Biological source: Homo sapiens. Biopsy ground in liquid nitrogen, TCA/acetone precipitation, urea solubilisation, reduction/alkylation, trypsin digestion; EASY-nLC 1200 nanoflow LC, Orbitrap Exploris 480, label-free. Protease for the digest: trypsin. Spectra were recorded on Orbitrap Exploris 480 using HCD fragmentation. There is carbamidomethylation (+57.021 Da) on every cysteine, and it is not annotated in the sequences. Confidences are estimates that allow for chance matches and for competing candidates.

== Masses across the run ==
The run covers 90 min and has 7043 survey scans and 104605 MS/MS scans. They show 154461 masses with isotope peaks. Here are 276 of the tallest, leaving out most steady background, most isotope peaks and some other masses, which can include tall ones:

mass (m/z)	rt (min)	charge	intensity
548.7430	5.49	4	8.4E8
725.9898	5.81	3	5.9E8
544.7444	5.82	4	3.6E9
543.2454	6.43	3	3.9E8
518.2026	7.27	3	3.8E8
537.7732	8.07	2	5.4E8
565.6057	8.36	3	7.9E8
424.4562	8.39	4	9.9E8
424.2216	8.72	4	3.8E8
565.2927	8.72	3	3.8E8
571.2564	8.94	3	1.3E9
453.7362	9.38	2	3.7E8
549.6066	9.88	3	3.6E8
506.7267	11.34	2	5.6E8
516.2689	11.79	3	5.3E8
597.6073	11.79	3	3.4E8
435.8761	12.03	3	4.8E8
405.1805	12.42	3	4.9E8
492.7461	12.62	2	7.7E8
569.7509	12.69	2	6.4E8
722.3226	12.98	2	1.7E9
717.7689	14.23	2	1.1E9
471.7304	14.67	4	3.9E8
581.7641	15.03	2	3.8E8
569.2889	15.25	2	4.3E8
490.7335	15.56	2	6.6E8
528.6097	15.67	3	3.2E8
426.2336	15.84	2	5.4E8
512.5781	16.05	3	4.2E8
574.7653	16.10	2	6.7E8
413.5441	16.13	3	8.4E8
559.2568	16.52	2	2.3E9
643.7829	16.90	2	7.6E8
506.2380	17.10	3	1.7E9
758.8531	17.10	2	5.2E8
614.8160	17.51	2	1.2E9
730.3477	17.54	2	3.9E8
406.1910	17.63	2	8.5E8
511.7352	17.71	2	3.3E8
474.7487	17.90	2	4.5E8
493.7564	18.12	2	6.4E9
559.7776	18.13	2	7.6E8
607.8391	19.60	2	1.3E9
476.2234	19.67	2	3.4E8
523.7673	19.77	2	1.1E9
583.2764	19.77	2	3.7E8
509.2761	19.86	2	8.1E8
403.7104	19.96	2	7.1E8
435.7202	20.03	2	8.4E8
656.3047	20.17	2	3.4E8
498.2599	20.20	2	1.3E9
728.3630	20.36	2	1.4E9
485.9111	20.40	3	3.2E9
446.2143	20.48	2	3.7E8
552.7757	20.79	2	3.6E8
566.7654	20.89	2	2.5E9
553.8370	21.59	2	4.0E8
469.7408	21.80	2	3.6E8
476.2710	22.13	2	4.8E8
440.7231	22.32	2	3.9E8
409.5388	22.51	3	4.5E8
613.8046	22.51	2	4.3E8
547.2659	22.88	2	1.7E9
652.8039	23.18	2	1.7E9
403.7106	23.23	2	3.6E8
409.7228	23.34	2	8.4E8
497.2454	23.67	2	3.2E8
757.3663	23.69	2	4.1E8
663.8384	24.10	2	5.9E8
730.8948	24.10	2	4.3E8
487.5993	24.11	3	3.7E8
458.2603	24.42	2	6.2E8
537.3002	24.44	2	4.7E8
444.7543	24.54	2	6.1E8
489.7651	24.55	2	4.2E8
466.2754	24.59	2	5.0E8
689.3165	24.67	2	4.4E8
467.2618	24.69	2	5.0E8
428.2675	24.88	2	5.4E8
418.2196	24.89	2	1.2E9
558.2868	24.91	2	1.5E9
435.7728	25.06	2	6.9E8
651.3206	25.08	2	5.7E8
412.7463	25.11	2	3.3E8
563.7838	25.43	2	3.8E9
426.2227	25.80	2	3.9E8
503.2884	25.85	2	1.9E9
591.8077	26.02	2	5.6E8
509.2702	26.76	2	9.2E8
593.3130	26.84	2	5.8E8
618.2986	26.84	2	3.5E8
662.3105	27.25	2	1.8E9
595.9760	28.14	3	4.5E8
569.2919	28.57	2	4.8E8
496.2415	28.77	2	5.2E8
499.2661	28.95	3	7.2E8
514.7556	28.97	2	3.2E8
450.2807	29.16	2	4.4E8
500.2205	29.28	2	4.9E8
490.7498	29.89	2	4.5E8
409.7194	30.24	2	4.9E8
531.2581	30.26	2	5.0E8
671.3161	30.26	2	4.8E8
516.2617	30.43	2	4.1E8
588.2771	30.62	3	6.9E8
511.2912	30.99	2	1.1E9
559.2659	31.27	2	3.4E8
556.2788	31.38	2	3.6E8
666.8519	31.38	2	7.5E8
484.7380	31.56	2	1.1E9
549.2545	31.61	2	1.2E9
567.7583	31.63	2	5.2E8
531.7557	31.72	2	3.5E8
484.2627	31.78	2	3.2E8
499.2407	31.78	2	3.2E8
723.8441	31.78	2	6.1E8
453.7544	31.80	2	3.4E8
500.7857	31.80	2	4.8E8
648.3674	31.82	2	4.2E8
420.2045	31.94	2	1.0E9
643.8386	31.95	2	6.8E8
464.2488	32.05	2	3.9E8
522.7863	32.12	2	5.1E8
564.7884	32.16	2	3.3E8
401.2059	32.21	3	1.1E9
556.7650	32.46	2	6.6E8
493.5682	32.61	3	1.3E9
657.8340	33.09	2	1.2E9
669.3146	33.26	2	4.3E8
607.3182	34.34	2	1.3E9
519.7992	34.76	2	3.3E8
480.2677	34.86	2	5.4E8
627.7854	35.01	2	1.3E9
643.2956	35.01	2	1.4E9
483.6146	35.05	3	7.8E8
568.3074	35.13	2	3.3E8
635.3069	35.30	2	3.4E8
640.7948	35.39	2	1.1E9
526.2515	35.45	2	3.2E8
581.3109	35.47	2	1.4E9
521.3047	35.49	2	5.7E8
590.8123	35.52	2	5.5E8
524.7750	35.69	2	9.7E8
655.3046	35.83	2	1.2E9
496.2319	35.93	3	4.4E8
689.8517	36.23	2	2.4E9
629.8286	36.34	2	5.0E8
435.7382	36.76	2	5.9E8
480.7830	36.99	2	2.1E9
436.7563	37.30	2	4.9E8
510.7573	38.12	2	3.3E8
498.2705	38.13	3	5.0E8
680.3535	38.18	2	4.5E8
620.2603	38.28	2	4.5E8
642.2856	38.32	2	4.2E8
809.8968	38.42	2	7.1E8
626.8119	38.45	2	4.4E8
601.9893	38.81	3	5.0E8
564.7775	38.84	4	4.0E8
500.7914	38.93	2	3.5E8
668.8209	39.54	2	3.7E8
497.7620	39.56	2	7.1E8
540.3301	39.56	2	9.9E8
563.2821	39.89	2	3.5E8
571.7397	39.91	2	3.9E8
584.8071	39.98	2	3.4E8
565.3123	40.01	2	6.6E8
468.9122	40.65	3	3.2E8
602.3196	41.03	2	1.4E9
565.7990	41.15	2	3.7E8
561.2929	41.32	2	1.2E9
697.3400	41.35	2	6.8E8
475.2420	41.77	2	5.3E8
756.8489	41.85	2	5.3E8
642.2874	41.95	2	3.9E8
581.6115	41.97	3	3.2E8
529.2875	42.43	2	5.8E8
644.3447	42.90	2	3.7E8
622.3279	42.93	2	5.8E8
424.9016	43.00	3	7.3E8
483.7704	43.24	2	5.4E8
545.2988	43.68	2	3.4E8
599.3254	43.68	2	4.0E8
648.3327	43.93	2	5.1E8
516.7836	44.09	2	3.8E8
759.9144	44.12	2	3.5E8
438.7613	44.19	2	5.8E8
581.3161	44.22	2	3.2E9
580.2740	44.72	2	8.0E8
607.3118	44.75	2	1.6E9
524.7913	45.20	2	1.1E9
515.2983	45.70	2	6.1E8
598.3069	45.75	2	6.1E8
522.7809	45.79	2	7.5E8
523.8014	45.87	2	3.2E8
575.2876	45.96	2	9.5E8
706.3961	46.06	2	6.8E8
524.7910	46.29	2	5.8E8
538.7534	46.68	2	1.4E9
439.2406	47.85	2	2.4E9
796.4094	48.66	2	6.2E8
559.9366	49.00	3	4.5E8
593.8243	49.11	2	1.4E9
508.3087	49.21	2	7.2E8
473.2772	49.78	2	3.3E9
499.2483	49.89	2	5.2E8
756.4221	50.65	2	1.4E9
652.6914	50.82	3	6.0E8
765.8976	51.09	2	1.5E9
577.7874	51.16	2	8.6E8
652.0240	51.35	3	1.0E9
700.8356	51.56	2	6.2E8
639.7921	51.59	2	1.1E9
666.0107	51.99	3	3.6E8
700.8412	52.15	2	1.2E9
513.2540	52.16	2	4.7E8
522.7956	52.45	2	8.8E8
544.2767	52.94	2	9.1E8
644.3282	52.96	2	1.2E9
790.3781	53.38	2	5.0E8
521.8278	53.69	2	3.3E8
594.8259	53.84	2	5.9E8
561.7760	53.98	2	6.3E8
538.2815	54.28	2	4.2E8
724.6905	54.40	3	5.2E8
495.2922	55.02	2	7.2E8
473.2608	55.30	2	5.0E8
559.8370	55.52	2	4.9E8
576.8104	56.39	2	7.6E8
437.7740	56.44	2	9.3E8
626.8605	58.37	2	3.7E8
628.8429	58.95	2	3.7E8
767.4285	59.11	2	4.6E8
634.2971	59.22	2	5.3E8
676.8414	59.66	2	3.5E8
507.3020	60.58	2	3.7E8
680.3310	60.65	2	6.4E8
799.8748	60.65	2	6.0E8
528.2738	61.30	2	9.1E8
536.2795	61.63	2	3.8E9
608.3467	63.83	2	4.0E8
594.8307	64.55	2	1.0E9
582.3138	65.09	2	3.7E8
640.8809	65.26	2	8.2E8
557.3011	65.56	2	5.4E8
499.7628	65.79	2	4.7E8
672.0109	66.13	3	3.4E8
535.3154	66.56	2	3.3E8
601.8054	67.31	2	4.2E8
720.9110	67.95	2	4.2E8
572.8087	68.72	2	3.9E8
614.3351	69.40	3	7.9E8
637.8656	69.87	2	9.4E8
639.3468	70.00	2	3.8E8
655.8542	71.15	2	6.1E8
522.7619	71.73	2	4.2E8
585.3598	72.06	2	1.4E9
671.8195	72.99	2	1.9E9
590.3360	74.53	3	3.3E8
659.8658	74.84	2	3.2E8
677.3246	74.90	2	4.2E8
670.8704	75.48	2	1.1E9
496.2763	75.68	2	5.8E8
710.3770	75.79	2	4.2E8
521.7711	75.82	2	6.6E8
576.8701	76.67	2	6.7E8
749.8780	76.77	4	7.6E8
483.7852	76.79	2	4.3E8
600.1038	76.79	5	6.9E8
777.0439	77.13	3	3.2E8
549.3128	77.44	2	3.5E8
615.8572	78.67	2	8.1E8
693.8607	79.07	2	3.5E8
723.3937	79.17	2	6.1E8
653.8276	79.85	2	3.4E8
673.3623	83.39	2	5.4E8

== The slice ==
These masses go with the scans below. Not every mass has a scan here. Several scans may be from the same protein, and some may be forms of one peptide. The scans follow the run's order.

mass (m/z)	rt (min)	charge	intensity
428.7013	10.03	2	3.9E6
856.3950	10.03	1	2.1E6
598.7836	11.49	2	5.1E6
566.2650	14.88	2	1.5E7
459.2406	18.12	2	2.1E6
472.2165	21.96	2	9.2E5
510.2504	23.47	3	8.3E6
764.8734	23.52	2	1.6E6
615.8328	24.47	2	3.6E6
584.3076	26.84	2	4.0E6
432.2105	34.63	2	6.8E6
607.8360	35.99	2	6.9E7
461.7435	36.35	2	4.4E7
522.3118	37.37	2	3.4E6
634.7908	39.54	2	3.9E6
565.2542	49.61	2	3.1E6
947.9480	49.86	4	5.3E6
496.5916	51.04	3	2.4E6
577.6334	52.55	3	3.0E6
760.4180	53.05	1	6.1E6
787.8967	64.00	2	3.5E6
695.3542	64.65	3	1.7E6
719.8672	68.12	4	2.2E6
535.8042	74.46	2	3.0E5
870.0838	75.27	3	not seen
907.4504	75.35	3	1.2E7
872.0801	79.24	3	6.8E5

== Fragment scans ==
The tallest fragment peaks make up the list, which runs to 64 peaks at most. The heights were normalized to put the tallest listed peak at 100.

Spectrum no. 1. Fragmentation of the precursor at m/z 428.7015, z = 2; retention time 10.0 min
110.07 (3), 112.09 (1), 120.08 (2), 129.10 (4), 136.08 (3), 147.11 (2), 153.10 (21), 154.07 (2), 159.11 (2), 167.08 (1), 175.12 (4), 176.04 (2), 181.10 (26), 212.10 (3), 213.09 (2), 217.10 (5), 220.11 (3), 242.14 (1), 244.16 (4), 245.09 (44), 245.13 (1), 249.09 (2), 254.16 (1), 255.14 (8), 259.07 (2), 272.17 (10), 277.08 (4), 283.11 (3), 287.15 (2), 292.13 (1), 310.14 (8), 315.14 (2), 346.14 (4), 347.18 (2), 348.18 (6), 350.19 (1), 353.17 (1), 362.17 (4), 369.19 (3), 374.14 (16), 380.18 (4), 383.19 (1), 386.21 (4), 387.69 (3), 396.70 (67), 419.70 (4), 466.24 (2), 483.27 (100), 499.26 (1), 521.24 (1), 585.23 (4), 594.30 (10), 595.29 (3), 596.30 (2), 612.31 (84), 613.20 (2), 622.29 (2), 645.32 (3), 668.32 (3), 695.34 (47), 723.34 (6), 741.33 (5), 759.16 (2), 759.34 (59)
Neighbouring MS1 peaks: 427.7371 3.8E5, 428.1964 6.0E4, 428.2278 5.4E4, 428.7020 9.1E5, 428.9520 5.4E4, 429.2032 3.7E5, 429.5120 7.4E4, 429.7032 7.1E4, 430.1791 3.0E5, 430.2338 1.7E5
Peptide call: PM[+15.9949]EPNPR
Probability correct: 99%
Ion assignments: 112.09 -> imm R-NH3, 175.12 -> y1, 181.10 -> b2-CH4SO, 212.10 -> PN internal, 217.10 -> a2, 242.14 -> y4 2+, 245.09 -> b2, 249.09 -> M[+15.9949]E-CO internal, 254.16 -> y2-H2O, 255.14 -> y2-NH3, 259.07 -> M[+15.9949]E-H2O internal, 272.17 -> y2, 277.08 -> M[+15.9949]E internal, 310.14 -> b3-CH4SO, 346.14 -> a3, 348.18 -> y6-CH4SO 2+, 369.19 -> y3-NH3, 374.14 -> b3, 380.18 -> y6 2+, 386.21 -> y3, 396.70 -> parent-CH4SO 2+, 419.70 -> parent-H2O 2+, 466.24 -> y4-NH3, 483.27 -> y4, 585.23 -> b5, 594.30 -> y5-H2O, 612.31 -> y5, 695.34 -> y6-CH4SO, 741.33 -> y6-H2O, 759.34 -> y6

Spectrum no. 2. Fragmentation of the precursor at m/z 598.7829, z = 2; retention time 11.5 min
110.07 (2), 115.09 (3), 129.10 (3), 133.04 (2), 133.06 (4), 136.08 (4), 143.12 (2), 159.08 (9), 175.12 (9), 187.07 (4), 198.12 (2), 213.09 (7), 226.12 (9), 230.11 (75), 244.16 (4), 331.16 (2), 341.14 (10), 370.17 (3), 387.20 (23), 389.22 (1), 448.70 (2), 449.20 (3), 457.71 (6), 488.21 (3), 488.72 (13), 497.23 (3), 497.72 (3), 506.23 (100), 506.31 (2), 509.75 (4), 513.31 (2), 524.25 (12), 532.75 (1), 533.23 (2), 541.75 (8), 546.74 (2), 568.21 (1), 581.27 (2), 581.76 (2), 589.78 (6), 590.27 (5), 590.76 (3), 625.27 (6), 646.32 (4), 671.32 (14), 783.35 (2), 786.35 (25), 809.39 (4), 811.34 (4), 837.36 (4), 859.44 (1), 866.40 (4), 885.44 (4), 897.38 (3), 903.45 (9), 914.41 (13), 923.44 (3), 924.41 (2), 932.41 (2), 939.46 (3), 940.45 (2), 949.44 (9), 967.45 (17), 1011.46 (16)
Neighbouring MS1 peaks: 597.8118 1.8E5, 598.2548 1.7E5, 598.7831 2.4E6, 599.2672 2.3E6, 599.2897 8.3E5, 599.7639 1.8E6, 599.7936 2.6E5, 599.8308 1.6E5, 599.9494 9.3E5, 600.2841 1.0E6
Peptide call: KLM[+15.9949]EQYGTPN
Probability correct: 99%
Ion assignments: 133.06 -> y1, 136.08 -> imm Y, 213.09 -> y2-NH3, 230.11 -> y2, 331.16 -> y3, 370.17 -> y4-H2O, 389.22 -> b3, 533.23 -> y5-H2O, 568.21 -> M[+15.9949]EQY internal, 589.78 -> parent-H2O 2+, 590.27 -> parent-NH3 2+, 646.32 -> b5, 809.39 -> b6, 866.40 -> b7, 903.45 -> b8-CH4SO, 939.46 -> a8, 949.44 -> b8-H2O, 967.45 -> b8

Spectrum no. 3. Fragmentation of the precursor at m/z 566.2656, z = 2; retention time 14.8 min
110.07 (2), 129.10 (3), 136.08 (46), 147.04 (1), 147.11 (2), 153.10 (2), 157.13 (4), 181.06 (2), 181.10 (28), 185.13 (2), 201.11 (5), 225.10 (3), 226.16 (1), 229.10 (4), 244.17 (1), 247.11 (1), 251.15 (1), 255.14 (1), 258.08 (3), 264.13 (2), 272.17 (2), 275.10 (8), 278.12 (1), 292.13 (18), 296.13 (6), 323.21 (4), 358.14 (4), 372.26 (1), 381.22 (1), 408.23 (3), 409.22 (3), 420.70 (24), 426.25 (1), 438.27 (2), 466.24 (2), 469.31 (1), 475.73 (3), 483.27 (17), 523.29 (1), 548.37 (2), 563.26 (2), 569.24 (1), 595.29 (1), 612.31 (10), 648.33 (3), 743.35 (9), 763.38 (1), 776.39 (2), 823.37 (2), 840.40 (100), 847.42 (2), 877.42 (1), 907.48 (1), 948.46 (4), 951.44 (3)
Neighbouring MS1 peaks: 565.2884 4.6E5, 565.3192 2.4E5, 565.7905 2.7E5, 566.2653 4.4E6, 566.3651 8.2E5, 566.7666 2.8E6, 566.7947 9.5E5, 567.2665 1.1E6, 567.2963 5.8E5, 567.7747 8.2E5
Compared with scan 1, this peptide measures about 275.13 Da heavier. Shared peaks include scan 1's y2, y4 and y5.
Peptide call: YQPMEPNPR
Probability correct: 99%
Ion assignments: 136.08 -> imm Y, 201.11 -> PM-CO internal, 229.10 -> PM internal, 255.14 -> y2-NH3, 264.13 -> a2, 272.17 -> y2, 275.10 -> b2-NH3, 292.13 -> b2, 358.14 -> PME internal, 420.70 -> y7 2+, 466.24 -> y4-NH3, 475.73 -> y8-H2O 2+, 483.27 -> y4, 569.24 -> PMEPN internal, 595.29 -> y5-NH3, 612.31 -> y5, 743.35 -> y6, 823.37 -> y7-NH3, 840.40 -> y7, 951.44 -> y8-NH3

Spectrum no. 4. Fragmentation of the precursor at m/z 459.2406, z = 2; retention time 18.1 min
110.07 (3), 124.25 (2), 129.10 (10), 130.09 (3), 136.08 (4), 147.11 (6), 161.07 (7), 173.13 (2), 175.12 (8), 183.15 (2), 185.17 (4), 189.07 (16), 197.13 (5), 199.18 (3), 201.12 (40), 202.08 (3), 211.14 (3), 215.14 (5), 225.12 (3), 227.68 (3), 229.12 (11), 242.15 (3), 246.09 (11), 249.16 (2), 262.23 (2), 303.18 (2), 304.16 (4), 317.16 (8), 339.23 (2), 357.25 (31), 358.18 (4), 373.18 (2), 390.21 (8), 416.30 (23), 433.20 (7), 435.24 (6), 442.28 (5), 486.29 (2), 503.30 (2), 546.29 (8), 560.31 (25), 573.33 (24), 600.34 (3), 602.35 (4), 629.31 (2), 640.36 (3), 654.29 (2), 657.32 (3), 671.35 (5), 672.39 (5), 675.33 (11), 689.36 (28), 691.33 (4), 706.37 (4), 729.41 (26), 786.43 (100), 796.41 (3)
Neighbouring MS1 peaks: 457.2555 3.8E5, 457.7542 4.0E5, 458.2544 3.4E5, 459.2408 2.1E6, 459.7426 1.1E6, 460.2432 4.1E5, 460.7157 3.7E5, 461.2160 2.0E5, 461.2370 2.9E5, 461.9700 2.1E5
Peptide call: MGGVSEPLK
Probability correct: 99%
Ion assignments: 129.10 -> y1-H2O, 130.09 -> y1-NH3, 147.11 -> y1, 161.07 -> a2, 183.15 -> PL-CO internal, 189.07 -> b2, 211.14 -> PL internal, 246.09 -> b3, 357.25 -> y3, 486.29 -> y4, 573.33 -> y5, 672.39 -> y6, 729.41 -> y7, 786.43 -> y8

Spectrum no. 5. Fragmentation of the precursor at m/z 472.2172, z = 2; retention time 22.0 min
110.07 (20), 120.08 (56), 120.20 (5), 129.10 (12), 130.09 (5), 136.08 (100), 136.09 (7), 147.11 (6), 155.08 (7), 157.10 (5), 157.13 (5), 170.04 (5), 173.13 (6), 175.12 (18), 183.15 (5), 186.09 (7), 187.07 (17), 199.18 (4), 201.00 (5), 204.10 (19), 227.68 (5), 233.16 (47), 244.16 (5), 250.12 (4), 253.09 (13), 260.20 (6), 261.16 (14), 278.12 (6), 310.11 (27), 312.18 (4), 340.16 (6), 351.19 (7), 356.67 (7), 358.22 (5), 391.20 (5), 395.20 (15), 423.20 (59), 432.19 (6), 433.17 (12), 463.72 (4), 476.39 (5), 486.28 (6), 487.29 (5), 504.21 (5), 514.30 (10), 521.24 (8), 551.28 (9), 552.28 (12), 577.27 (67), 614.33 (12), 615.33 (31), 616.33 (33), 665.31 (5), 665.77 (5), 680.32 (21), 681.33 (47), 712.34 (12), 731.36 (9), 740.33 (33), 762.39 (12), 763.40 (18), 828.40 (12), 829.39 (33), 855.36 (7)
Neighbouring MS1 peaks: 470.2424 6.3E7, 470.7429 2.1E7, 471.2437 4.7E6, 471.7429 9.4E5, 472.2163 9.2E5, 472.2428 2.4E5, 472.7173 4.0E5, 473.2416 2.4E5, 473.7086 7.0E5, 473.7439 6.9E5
Peptide call: DHGLPGYNA
Probability correct: 99%
Ion assignments: 110.07 -> imm H, 136.08 -> imm Y, 186.09 -> y2-H2O, 187.07 -> y2-NH3, 204.10 -> y2, 253.09 -> b2, 310.11 -> b3, 395.20 -> a4, 423.20 -> b4, 432.19 -> PGYN internal, 504.21 -> y5-NH3, 521.24 -> y5, 577.27 -> b6, 712.34 -> a7, 740.33 -> b7, 828.40 -> y8

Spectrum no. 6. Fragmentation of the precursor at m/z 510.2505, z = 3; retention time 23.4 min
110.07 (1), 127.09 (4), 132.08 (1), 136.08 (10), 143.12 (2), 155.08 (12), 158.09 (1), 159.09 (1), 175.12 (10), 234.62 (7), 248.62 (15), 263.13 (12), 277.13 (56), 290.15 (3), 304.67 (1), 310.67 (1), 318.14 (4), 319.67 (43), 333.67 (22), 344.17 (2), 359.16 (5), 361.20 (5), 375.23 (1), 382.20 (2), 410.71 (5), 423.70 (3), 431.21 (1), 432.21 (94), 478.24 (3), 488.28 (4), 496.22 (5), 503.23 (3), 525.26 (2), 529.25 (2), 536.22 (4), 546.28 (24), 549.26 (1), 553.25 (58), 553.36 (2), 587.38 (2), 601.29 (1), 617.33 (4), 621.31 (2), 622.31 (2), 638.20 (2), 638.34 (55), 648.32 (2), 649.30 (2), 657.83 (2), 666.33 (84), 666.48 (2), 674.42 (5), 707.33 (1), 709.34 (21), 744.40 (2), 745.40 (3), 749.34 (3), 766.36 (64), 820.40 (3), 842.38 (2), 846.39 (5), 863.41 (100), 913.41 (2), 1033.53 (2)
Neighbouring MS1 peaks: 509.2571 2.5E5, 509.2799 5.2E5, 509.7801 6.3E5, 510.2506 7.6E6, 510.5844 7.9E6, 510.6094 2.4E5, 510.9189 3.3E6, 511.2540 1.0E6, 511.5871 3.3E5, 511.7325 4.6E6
Peptide call: SRDHGLPGYNAWR
Probability correct: 99%
Ion assignments: 110.07 -> imm H, 127.09 -> PG-CO internal, 136.08 -> imm Y, 155.08 -> PG internal, 158.09 -> y1-NH3, 159.09 -> imm W, 175.12 -> y1, 248.62 -> b4 2+, 277.13 -> b5 2+, 318.14 -> PGY internal, 333.67 -> b6 2+, 344.17 -> y2-NH3, 359.16 -> b3, 361.20 -> y2, 382.20 -> b7 2+, 410.71 -> b8 2+, 423.70 -> y7-NH3 2+, 432.21 -> y7 2+, 496.22 -> b4, 503.23 -> PGYNA internal, 525.26 -> a5, 529.25 -> y4-NH3, 536.22 -> b5-NH3, 546.28 -> y4, 549.26 -> b10 2+, 553.25 -> b5, 638.34 -> a6, 648.32 -> b6-H2O, 649.30 -> b6-NH3, 666.33 -> b6, 709.34 -> y5, 766.36 -> y6, 820.40 -> b8, 846.39 -> y7-NH3, 863.41 -> y7

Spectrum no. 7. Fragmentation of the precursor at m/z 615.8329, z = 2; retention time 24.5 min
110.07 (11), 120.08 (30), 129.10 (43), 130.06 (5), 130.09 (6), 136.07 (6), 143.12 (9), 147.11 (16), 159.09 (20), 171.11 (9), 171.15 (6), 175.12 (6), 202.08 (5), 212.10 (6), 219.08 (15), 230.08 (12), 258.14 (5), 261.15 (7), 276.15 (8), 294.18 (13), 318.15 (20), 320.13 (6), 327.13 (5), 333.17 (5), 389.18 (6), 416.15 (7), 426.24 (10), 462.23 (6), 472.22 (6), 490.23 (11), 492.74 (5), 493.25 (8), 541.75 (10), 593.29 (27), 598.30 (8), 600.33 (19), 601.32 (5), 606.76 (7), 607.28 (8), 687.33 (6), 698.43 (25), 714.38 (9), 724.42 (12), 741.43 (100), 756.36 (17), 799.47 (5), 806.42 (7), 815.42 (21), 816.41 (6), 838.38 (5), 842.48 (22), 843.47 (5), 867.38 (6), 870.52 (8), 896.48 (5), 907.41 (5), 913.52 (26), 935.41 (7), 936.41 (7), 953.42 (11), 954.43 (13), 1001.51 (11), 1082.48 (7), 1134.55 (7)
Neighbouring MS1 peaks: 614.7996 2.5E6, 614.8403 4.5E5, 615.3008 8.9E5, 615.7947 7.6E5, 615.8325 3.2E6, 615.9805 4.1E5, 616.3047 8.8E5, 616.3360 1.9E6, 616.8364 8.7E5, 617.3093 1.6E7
Peptide call: GLM[+15.9949]ATPAK[+43.0058]LNR
Probability correct: 85%
Ion assignments: 143.12 -> a2, 171.11 -> b2, 175.12 -> y1, 318.15 -> b3, 320.13 -> M[+15.9949]AT internal, 389.18 -> b4, 472.22 -> b5-H2O, 490.23 -> b5, 724.42 -> y6-NH3, 741.43 -> y6, 842.48 -> y7, 896.48 -> y8-NH3, 913.52 -> y8

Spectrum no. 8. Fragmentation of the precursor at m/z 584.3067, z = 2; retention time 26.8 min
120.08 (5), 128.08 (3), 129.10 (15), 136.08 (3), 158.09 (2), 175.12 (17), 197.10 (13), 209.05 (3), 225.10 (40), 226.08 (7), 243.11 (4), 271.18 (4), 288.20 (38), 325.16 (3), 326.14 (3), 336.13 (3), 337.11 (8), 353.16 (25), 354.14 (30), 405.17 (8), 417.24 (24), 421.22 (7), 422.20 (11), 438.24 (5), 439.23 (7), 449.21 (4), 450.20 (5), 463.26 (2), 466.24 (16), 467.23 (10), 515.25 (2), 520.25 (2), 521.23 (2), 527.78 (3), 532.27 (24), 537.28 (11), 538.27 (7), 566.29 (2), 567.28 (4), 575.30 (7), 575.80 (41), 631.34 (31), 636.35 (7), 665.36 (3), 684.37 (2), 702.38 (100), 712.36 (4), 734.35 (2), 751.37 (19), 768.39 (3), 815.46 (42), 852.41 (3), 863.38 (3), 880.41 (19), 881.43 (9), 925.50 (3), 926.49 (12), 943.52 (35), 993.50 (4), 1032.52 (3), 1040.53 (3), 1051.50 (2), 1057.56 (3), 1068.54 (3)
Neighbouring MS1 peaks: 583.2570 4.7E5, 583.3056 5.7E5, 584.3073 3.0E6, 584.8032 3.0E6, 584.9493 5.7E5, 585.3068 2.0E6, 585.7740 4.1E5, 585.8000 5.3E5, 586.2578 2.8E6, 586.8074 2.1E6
Peptide call: unknown

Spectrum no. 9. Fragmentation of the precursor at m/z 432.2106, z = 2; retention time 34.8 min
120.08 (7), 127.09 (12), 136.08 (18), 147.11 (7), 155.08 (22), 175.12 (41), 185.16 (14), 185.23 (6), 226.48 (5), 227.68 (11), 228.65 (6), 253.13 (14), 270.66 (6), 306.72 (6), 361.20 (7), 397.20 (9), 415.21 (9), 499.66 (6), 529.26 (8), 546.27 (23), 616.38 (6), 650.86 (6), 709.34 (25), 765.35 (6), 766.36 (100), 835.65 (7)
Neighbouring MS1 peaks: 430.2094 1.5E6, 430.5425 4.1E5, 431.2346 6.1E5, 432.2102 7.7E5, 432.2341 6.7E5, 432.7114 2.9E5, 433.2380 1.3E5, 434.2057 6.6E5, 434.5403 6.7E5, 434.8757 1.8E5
Compared with scan 6, this peptide measures about 665.32 Da lighter. Shared peaks include that scan's y1, y2, y4, y5 and y6. Moved by the same mass: that scan's b8 to 155.08 (b2 here).
Peptide call: PGYNAWR
Probability correct: 99%
Ion assignments: 127.09 -> a2, 136.08 -> imm Y, 155.08 -> b2, 175.12 -> y1, 361.20 -> y2, 415.21 -> y3-NH3, 546.27 -> y4, 709.34 -> y5, 766.36 -> y6

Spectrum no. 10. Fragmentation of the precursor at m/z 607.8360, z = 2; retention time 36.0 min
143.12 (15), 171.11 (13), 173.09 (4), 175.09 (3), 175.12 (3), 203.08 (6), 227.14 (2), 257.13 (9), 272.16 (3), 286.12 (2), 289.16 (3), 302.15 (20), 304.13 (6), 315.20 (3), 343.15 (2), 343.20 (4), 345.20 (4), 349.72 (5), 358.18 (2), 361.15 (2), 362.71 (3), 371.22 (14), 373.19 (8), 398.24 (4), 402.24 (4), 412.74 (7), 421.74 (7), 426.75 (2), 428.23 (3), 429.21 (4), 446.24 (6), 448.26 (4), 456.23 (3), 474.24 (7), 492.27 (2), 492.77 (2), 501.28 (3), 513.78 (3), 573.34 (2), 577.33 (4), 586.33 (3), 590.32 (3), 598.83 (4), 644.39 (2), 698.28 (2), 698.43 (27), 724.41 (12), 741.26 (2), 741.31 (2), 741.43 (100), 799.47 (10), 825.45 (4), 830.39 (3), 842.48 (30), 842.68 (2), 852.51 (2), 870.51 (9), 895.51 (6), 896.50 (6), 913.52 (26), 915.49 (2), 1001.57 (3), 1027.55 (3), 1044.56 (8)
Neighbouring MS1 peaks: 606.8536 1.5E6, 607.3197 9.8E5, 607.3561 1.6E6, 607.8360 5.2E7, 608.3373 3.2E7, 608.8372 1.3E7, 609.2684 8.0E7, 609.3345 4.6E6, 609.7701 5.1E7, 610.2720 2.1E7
Relative to scan 7, the neutral mass is about 15.99 Da lighter. Shared peaks include scan 7's b2, y1, y6, y7 and y8. Shifted by that mass: scan 7's b3 to 302.15, b4 to 373.19, b5 to 474.24.
Peptide call: GLMATPAK[+43.0058]LNR
Probability correct: 90%
Ion assignments: 143.12 -> a2, 171.11 -> b2, 173.09 -> AT internal, 175.09 -> MA-CO internal, 175.12 -> y1, 203.08 -> MA internal, 286.12 -> MAT-H2O internal, 289.16 -> y2, 302.15 -> b3, 304.13 -> MAT internal, 345.20 -> a4, 362.71 -> y6-NH3 2+, 371.22 -> y6 2+, 373.19 -> b4, 402.24 -> y3, 412.74 -> y7-H2O 2+, 421.74 -> y7 2+, 446.24 -> a5, 448.26 -> y8-H2O 2+, 456.23 -> b5-H2O, 474.24 -> b5, 513.78 -> y9-H2O 2+, 573.34 -> y4, 598.83 -> parent-H2O 2+, 724.41 -> y6-NH3, 741.43 -> y6, 825.45 -> y7-NH3, 842.48 -> y7, 895.51 -> y8-H2O, 896.50 -> y8-NH3, 913.52 -> y8, 1044.56 -> y9

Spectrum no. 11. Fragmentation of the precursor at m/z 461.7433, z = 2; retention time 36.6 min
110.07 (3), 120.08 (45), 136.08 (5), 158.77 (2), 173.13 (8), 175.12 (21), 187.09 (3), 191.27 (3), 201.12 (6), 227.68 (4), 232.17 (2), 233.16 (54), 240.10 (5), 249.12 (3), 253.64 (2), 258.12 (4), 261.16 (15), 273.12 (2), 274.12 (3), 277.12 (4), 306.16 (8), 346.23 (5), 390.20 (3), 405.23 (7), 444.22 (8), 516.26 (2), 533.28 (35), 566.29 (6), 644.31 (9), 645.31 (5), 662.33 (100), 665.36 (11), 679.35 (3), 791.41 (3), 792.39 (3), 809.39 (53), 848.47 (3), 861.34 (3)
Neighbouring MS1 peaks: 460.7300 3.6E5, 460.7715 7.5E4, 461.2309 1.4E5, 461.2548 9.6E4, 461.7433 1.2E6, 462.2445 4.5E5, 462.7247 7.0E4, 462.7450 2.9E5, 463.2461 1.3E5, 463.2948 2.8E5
Peptide call: LFEQVMR
Probability correct: 99%
Ion assignments: 120.08 -> imm F, 175.12 -> y1, 233.16 -> a2, 249.12 -> FE-CO internal, 261.16 -> b2, 277.12 -> FE internal, 306.16 -> y2, 390.20 -> b3, 405.23 -> y3, 516.26 -> y4-NH3, 533.28 -> y4, 644.31 -> y5-H2O, 662.33 -> y5, 809.39 -> y6

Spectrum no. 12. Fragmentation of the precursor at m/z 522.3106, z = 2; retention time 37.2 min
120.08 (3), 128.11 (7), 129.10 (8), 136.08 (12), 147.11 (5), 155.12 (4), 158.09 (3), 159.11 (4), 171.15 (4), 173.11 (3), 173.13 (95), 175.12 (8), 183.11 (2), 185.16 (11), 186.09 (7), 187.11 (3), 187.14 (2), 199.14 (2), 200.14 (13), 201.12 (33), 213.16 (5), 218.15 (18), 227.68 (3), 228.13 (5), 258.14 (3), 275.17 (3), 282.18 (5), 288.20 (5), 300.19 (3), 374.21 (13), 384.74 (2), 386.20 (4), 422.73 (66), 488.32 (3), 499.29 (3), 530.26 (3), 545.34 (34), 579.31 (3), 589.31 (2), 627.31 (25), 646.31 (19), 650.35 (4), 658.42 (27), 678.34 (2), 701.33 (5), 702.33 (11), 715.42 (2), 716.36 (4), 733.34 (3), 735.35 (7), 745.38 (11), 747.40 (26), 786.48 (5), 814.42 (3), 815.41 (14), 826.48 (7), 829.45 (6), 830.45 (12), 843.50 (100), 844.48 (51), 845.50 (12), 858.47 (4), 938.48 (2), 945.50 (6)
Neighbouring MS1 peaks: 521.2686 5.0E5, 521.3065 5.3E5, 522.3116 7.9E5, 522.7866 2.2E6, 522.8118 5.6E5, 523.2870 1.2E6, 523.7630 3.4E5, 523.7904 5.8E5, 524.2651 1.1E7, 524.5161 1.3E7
Peptide call: TVGQLGTVLR
Probability correct: 99%
Ion assignments: 158.09 -> y1-NH3, 173.13 -> a2, 175.12 -> y1, 183.11 -> b2-H2O, 185.16 -> VL-CO internal, 186.09 -> GQ internal, 201.12 -> b2, 213.16 -> VL internal, 258.14 -> b3, 288.20 -> y2, 384.74 -> y7-H2O 2+, 386.20 -> b4, 488.32 -> y4, 499.29 -> b5, 545.34 -> y5, 658.42 -> y6, 786.48 -> y7, 826.48 -> y8-NH3, 843.50 -> y8

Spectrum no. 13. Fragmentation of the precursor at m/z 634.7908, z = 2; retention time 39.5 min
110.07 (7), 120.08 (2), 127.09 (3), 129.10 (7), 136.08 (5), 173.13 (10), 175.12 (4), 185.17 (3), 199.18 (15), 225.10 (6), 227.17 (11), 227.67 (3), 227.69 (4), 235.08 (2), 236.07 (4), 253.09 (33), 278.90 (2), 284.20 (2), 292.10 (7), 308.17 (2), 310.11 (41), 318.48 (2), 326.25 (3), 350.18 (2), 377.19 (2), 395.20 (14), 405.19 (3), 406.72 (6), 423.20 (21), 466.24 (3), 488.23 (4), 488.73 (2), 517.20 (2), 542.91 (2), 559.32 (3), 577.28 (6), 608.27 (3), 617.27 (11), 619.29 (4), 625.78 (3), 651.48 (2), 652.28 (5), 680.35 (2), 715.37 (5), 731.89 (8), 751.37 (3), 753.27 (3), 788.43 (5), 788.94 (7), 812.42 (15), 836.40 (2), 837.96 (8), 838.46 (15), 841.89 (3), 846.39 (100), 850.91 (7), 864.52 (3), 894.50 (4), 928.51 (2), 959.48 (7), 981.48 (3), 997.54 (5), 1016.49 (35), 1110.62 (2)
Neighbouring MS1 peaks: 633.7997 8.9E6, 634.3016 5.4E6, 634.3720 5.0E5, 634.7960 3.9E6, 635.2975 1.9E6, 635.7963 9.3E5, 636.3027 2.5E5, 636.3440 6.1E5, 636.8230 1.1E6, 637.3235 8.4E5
Compared with scan 5, the neutral mass is about 325.15 Da heavier. Shared peaks include scan 5's b2, b3 and b4. Shifted by that mass: that scan's y5 to 846.39 (y7 here).
Peptide call: DHGLPGYN[-17.0265]AWR
Probability correct: 60%
Ion assignments: 110.07 -> imm H, 136.08 -> imm Y, 175.12 -> y1, 225.10 -> a2, 235.08 -> b2-H2O, 253.09 -> b2, 292.10 -> b3-H2O, 310.11 -> b3, 395.20 -> a4, 405.19 -> b4-H2O, 423.20 -> b4, 625.78 -> parent-H2O 2+, 846.39 -> y7, 959.48 -> y8, 1016.49 -> y9

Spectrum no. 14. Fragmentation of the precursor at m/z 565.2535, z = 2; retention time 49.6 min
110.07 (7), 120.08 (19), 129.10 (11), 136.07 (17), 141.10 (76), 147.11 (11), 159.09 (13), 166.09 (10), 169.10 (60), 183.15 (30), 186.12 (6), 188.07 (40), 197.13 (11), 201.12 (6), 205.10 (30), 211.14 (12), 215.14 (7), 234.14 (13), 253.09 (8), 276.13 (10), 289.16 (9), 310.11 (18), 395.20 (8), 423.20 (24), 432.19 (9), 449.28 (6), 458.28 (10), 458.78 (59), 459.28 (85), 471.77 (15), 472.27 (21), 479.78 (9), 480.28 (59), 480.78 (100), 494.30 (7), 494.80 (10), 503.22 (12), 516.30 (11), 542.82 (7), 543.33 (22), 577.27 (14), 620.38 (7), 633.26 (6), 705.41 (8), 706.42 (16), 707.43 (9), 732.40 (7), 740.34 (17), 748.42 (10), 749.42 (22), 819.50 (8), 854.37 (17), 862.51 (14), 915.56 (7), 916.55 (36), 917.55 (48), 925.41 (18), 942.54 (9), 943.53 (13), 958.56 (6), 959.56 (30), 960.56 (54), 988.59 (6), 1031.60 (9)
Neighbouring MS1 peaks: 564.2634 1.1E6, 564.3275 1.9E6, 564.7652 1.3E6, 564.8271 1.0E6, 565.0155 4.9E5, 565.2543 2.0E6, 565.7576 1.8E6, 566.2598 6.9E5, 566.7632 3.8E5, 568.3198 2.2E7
Against scan 5, this peptide measures about 186.07 Da heavier. Recurring here: that scan's b2, b3, b4, b6 and b7.
Peptide call: DHGLPGYNAW
Probability correct: 99%
Ion assignments: 110.07 -> imm H, 136.07 -> imm Y, 159.09 -> imm W, 205.10 -> y1, 253.09 -> b2, 276.13 -> y2, 310.11 -> b3, 395.20 -> a4, 423.20 -> b4, 577.27 -> b6, 740.34 -> b7, 854.37 -> b8, 925.41 -> b9

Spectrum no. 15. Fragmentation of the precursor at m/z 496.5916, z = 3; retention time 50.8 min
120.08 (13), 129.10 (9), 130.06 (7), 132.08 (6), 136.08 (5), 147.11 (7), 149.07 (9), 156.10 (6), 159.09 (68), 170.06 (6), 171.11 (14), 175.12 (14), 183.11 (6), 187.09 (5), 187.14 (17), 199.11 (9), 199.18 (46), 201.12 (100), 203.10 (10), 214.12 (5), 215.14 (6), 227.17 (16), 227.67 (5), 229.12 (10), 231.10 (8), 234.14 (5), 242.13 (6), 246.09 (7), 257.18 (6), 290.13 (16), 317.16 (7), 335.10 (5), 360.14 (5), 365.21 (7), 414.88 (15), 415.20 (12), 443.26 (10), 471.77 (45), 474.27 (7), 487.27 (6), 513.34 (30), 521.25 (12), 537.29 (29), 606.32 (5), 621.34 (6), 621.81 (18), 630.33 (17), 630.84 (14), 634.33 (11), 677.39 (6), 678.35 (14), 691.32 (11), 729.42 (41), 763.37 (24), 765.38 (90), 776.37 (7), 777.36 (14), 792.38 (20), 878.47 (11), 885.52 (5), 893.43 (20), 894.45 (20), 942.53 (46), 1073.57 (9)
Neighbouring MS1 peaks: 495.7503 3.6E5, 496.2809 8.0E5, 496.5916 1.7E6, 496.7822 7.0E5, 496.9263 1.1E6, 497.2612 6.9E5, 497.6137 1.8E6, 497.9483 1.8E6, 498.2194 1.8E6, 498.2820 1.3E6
Peptide call: DIWMGGVSEPLKR
Probability correct: 99%
Ion assignments: 159.09 -> imm W, 175.12 -> y1, 201.12 -> a2, 214.12 -> GGV internal, 229.12 -> b2, 246.09 -> MGG internal, 257.18 -> y4 2+, 365.21 -> y6 2+, 443.26 -> y8 2+, 471.77 -> y9 2+, 513.34 -> y4, 537.29 -> y10 2+, 621.81 -> y11-NH3 2+, 630.33 -> y11 2+, 678.35 -> y12-NH3 2+, 729.42 -> y6, 885.52 -> y8, 942.53 -> y9, 1073.57 -> y10

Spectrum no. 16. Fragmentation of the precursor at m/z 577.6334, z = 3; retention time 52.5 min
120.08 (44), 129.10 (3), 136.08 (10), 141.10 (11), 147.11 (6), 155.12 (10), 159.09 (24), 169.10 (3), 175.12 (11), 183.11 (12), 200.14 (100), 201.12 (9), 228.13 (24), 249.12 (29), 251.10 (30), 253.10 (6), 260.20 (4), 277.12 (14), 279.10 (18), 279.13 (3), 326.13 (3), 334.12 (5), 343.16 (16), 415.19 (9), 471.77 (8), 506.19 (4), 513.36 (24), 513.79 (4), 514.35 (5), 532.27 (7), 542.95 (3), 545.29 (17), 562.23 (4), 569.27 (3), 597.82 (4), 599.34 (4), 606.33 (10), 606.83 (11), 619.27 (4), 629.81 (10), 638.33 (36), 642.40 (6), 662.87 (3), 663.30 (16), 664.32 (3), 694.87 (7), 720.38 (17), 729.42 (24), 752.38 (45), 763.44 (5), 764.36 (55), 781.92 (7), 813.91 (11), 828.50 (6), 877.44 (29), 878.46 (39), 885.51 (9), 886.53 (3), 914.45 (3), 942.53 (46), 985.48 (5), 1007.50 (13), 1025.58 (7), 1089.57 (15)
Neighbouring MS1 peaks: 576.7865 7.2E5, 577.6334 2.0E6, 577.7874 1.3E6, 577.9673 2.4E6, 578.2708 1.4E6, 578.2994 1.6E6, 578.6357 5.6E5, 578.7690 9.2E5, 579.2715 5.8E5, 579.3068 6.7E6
Relative to scan 15, the neutral mass is about 243.13 Da heavier. Recurring here: scan 15's y1, y6, y8, y9 and y9 2+.
Peptide call: NIDIWM[+15.9949]GGVSEPLKR
Probability correct: 99%
Ion assignments: 159.09 -> imm W, 175.12 -> y1, 200.14 -> a2, 228.13 -> b2, 326.13 -> b3-NH3, 334.12 -> WM[+15.9949] internal, 343.16 -> b3, 415.19 -> DIW internal, 471.77 -> y9 2+, 545.29 -> y10 2+, 562.23 -> DIWM[+15.9949] internal, 629.81 -> y11-NH3 2+, 638.33 -> y11 2+, 662.87 -> y12-CH4SO 2+, 694.87 -> y12 2+, 720.38 -> y13-CH4SO 2+, 729.42 -> y6, 752.38 -> y13 2+, 828.50 -> y7, 885.51 -> y8, 942.53 -> y9, 1089.57 -> y10

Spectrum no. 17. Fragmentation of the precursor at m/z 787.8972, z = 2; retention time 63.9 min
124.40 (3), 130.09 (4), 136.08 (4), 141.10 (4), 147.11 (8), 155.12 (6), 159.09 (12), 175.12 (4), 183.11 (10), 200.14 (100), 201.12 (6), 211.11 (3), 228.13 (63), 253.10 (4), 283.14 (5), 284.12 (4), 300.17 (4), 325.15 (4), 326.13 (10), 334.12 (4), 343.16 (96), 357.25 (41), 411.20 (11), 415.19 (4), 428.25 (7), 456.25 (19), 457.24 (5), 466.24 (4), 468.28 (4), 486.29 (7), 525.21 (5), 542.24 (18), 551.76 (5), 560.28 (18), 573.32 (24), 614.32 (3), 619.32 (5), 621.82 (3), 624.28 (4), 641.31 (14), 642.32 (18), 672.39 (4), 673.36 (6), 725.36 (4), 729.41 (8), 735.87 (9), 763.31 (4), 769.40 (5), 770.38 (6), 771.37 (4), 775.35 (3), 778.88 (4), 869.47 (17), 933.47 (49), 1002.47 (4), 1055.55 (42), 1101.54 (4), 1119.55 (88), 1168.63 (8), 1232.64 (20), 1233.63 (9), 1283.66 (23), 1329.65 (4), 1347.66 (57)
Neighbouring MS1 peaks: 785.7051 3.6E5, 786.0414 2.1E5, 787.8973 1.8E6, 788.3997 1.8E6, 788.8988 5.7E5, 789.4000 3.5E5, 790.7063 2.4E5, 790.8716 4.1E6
Relative to scan 16, this peptide measures about 156.10 Da lighter. Recurring here: that scan's b2 and b3. Shifted by that mass, divided by the ion's charge: that scan's y6 to 573.32 (y5 here), y7 to 672.39 (y6 here), y8 to 729.41 (y7 here), y10 to 933.47 (y9 here), y11 2+ to 560.28 (y10 2+ here).
Peptide call: NIDIWM[+15.9949]GGVSEPLK
Probability correct: 99%
Ion assignments: 130.09 -> y1-NH3, 147.11 -> y1, 159.09 -> imm W, 200.14 -> a2, 211.11 -> b2-NH3, 228.13 -> b2, 325.15 -> b3-H2O, 326.13 -> b3-NH3, 334.12 -> WM[+15.9949] internal, 343.16 -> b3, 357.25 -> y3, 428.25 -> a4, 456.25 -> b4, 468.28 -> y4-H2O, 486.29 -> y4, 551.76 -> y10-NH3 2+, 560.28 -> y10 2+, 573.32 -> y5, 642.32 -> b5, 672.39 -> y6, 725.36 -> b6-CH4SO, 729.41 -> y7, 869.47 -> y9-CH4SO, 933.47 -> y9, 1002.47 -> b9, 1055.55 -> y10-CH4SO, 1101.54 -> y10-H2O, 1119.55 -> y10, 1168.63 -> y11-CH4SO, 1232.64 -> y11, 1283.66 -> y12-CH4SO, 1329.65 -> y12-H2O, 1347.66 -> y12

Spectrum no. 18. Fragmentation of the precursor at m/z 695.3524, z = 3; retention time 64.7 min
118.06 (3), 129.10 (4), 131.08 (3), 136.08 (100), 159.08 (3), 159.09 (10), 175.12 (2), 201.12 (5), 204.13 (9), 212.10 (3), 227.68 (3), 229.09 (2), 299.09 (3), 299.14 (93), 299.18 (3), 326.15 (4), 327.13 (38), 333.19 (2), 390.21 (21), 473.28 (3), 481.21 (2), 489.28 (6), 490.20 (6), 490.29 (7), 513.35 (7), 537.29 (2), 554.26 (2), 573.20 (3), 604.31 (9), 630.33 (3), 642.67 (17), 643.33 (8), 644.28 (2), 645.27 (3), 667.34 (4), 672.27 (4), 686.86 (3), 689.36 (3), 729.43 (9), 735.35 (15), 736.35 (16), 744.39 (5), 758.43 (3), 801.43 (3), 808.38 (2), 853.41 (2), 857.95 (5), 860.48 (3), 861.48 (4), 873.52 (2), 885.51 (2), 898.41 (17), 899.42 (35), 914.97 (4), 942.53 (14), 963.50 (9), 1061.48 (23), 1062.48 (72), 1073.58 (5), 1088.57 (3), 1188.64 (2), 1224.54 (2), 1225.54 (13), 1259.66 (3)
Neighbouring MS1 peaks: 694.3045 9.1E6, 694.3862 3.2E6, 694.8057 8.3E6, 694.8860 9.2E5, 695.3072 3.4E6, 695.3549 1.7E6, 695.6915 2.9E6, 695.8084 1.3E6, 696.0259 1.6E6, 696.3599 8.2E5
Against scan 15, this peptide measures about 596.28 Da heavier. The peaks in common include scan 15's y1, y4, y6, y8, y9, y10, y10 2+ and y11 2+.
Peptide call: GTPNNIDIWMGGVSEPLKR
Probability correct: 90%
Ion assignments: 131.08 -> a2, 159.08 -> b2, 159.09 -> imm W, 175.12 -> y1, 513.35 -> y4, 537.29 -> y10 2+, 630.33 -> y11 2+, 642.67 -> y17 3+, 686.86 -> y12 2+, 689.36 -> parent-H2O 3+, 729.43 -> y6, 744.39 -> y13 2+, 808.38 -> b8-NH3, 857.95 -> y15 2+, 885.51 -> y8, 914.97 -> y16 2+, 942.53 -> y9, 963.50 -> y17 2+, 1073.58 -> y10, 1259.66 -> y11

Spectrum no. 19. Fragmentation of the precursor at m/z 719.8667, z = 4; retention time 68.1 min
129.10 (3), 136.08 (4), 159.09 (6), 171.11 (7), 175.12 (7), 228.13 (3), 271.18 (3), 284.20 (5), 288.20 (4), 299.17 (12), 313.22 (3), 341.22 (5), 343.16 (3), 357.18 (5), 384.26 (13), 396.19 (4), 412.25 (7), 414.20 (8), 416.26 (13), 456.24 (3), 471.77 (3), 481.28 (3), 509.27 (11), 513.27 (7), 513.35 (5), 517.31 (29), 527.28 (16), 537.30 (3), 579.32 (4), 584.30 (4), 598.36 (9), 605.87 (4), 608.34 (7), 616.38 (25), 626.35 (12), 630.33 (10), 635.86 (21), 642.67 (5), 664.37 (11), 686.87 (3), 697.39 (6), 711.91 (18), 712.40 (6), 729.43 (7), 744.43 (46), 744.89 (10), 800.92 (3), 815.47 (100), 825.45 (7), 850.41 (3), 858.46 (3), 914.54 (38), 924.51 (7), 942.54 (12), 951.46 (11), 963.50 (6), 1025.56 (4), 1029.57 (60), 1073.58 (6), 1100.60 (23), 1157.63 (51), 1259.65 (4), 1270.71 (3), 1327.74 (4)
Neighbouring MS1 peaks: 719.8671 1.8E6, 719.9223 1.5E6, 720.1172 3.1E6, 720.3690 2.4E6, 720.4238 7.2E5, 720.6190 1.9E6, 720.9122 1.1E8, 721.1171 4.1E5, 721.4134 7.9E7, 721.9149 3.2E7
Relative to scan 18, the neutral mass is about 792.40 Da heavier. Shared peaks include that scan's y6, y9, y10, y10 2+, y11, y12 2+, y17 2+ and y17 3+. Shifted by that mass: scan 18's b2 to 951.46 (b8 here).
Peptide call: KLMEQYGTPNNIDIWMGGVSEPLKR
Probability correct: 90%
Ion assignments: 136.08 -> imm Y, 159.09 -> imm W, 175.12 -> y1, 471.77 -> y9 2+, 513.35 -> y4, 537.30 -> y10 2+, 630.33 -> b5, 642.67 -> y17 3+, 686.87 -> y12 2+, 712.40 -> y6-NH3, 729.43 -> y6, 800.92 -> y14 2+, 850.41 -> b7, 924.51 -> y9-H2O, 942.54 -> y9, 951.46 -> b8, 963.50 -> y17 2+, 1073.58 -> y10, 1259.65 -> y11

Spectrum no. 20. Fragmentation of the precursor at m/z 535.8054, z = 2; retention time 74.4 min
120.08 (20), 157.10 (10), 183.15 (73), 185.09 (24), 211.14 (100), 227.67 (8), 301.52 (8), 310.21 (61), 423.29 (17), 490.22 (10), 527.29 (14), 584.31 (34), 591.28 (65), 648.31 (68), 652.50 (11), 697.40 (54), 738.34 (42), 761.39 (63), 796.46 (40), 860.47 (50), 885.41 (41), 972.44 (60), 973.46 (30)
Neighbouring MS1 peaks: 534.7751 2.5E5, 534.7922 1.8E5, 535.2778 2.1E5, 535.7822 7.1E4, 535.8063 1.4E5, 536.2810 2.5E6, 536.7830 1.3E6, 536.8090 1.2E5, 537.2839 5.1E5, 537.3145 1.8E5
Peptide call: PLVLGPTAM[+15.9949]R
Probability correct: 55%
Next best: PLVLGP[+15.9949]TAMR (prob. 25%)
Localization is not certain.
Ion assignments for the leading candidate: 183.15 -> a2, 211.14 -> b2, 310.21 -> b3, 423.29 -> b4, 527.29 -> parent-NH3 2+, 584.31 -> y6-CH4SO, 648.31 -> y6, 697.40 -> y7-CH4SO, 761.39 -> y7, 796.46 -> y8-CH4SO, 860.47 -> y8

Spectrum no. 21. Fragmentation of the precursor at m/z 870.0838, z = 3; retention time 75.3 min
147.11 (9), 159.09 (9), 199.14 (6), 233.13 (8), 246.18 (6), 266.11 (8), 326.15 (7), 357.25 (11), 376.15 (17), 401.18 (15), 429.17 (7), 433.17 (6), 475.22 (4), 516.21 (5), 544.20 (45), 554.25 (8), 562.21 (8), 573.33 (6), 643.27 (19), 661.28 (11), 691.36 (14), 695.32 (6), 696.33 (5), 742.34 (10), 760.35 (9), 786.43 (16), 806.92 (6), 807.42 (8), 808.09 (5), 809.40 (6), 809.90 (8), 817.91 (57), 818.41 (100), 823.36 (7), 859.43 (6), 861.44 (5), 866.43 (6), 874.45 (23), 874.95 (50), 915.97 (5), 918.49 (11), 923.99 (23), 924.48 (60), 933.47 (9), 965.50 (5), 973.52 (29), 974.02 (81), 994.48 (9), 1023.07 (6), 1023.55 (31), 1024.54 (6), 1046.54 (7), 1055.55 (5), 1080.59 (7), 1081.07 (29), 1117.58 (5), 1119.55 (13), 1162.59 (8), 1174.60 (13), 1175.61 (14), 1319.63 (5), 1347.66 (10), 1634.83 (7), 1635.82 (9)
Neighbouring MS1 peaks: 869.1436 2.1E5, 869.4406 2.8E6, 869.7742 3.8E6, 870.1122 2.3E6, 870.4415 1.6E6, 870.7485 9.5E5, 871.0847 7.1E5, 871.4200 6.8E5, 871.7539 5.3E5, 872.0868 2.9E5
Relative to scan 17, the neutral mass is about 1033.45 Da heavier. The peaks in common include scan 17's y1, y3, y5, y9, y10 and y12.
Peptide call: LMEQYGTPNNIDIWM[+15.9949]GGVSEPLK
Probability correct: 90%
Ion assignments: 147.11 -> y1, 159.09 -> imm W, 357.25 -> y3, 573.33 -> y5, 786.43 -> y8, 823.36 -> b7, 933.47 -> y9, 1055.55 -> y10-CH4SO, 1119.55 -> y10, 1347.66 -> y12

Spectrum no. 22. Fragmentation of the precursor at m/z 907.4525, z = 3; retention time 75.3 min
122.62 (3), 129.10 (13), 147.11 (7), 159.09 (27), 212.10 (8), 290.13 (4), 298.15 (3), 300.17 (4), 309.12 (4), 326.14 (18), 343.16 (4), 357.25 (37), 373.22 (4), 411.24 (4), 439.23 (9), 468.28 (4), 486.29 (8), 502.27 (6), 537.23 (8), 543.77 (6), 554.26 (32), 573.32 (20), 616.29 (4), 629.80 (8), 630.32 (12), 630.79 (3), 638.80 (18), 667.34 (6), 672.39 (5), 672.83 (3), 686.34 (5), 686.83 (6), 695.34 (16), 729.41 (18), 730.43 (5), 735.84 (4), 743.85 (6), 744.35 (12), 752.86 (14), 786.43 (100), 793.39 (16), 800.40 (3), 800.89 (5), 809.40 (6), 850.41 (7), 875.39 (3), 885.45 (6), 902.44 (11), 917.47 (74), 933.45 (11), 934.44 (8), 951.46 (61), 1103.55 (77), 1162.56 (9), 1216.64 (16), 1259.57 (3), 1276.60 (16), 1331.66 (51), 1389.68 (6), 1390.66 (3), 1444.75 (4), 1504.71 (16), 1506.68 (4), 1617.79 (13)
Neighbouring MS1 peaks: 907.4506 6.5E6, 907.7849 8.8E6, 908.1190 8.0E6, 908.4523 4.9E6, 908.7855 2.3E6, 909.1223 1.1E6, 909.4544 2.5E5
Relative to scan 19, the neutral mass is about 156.10 Da lighter. Recurring here: that scan's b7 and b8. Shifted by that mass: that scan's y4 to 357.25 (y3 here), y6 to 573.32 (y5 here), y9 to 786.43 (y8 here), y10 to 917.47 (y9 here), y11 to 1103.55 (y10 here).
Peptide call: KLMEQYGTPNNIDIWMGGVSEPLK
Probability correct: 99%
Ion assignments: 129.10 -> y1-H2O, 147.11 -> y1, 159.09 -> imm W, 212.10 -> PN internal, 300.17 -> IW internal, 326.14 -> PNN internal, 343.16 -> NID internal, 357.25 -> y3, 373.22 -> b3, 439.23 -> PNNI internal, 468.28 -> y4-H2O, 486.29 -> y4, 502.27 -> b4, 543.77 -> y10-NH3 2+, 554.26 -> PNNID internal, 573.32 -> y5, 629.80 -> b11-H2O 2+, 638.80 -> b11 2+, 667.34 -> PNNIDI internal, 672.39 -> y6, 686.34 -> b12-H2O 2+, 686.83 -> b12-NH3 2+, 695.34 -> b12 2+, 729.41 -> y7, 743.85 -> b13-H2O 2+, 744.35 -> b13-NH3 2+, 752.86 -> b13 2+, 786.43 -> y8, 793.39 -> b6, 800.40 -> b14-H2O 2+, 800.89 -> b14-NH3 2+, 809.40 -> b14 2+, 850.41 -> b7, 885.45 -> y16 2+, 902.44 -> b15 2+, 917.47 -> y9, 933.45 -> b8-H2O, 951.46 -> b8, 1103.55 -> y10, 1162.56 -> b10, 1216.64 -> y11, 1259.57 -> b11-NH3, 1276.60 -> b11, 1331.66 -> y12, 1389.68 -> b12, 1444.75 -> y13, 1504.71 -> b13, 1617.79 -> b14

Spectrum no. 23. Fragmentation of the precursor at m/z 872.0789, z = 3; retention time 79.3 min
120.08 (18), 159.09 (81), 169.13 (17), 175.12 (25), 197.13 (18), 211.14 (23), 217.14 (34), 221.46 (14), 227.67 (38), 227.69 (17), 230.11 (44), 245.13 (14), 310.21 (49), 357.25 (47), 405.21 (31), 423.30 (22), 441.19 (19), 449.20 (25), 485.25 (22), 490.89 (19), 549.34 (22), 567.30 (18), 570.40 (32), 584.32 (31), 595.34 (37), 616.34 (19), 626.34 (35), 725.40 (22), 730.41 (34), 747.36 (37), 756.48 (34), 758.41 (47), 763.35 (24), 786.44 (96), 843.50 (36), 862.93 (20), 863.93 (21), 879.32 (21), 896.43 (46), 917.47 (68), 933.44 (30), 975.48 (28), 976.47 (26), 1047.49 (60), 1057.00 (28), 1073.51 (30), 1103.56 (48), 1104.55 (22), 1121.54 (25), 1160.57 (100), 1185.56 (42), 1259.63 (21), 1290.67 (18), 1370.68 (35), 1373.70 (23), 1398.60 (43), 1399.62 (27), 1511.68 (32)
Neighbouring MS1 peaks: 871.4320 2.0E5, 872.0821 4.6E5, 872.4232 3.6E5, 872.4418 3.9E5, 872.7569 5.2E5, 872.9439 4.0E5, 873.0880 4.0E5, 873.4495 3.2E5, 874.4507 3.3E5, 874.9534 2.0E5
Peptide call: LMEQYGTPNNIDIWMGGVSEPLK + a sodium ion in place of a proton (+21.982 Da) (site open)
Probability correct: 40%
Ion assignments: 159.09 -> imm W, 217.14 -> a2, 245.13 -> b2, 357.25 -> y3, 786.44 -> y8, 896.43 -> y16 2+, 917.47 -> y9, 975.48 -> y18 2+, 1057.00 -> y19 2+, 1103.56 -> y10, 1185.56 -> y21 2+, 1398.60 -> b12, 1511.68 -> b13

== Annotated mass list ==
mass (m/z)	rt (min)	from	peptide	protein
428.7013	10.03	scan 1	PM[+15.9949]EPNPR	MPO
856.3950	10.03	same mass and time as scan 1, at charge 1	PM[+15.9949]EPNPR	MPO
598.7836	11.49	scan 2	KLM[+15.9949]EQYGTPN	MPO
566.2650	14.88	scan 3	YQPMEPNPR	MPO
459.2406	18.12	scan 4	MGGVSEPLK	MPO
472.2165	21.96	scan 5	DHGLPGYNA	MPO (or a close relative)
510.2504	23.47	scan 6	SRDHGLPGYNAWR	MPO (or a close relative)
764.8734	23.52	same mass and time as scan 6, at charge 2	SRDHGLPGYNAWR	MPO (or a close relative)
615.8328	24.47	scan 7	GLM[+15.9949]ATPAK[+43.0058]LNR	MPO (or a close relative)
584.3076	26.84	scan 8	unknown	-
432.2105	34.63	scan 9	PGYNAWR	MPO (or a close relative)
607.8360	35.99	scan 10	GLMATPAK[+43.0058]LNR	MPO (or a close relative)
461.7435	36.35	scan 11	LFEQVMR	MPO
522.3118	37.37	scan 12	TVGQLGTVLR	MPO
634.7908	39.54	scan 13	DHGLPGYN[-17.0265]AWR (uncertain)	MPO (or a close relative), if the peptide is right
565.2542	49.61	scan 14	DHGLPGYNAW	MPO (or a close relative)
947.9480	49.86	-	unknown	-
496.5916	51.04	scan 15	DIWMGGVSEPLKR	MPO
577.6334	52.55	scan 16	NIDIWM[+15.9949]GGVSEPLKR	MPO
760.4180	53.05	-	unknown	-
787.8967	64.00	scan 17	NIDIWM[+15.9949]GGVSEPLK	MPO
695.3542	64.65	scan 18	GTPNNIDIWMGGVSEPLKR	MPO
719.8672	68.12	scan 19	KLMEQYGTPNNIDIWMGGVSEPLKR	MPO
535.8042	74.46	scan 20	PLVLGPTAM[+15.9949]R (site uncertain)	MPO
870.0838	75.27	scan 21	LMEQYGTPNNIDIWM[+15.9949]GGVSEPLK	MPO
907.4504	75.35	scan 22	KLMEQYGTPNNIDIWMGGVSEPLK	MPO
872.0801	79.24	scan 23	LMEQYGTPNNIDIWMGGVSEPLK with a sodium ion in place of a proton (+21.982 Da) (unlocalised) (only a guess)	MPO, if the peptide is right

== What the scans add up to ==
- Scans 1, 2, 3, 4, 5, 6, 7, 9, 10, 11, 12, 14, 15, 16, 17, 18, 19, 20, 21 and 22: 19 peptides of Myeloperoxidase (MPO, P05164). These scans cover residues 464-473, 516-524, 549-559, 572-578, 591-603, 613-622 and 629-653 of its 745 residues. 5 of the peptides could also come from a close relative. Scans 13 and 23 may belong here too.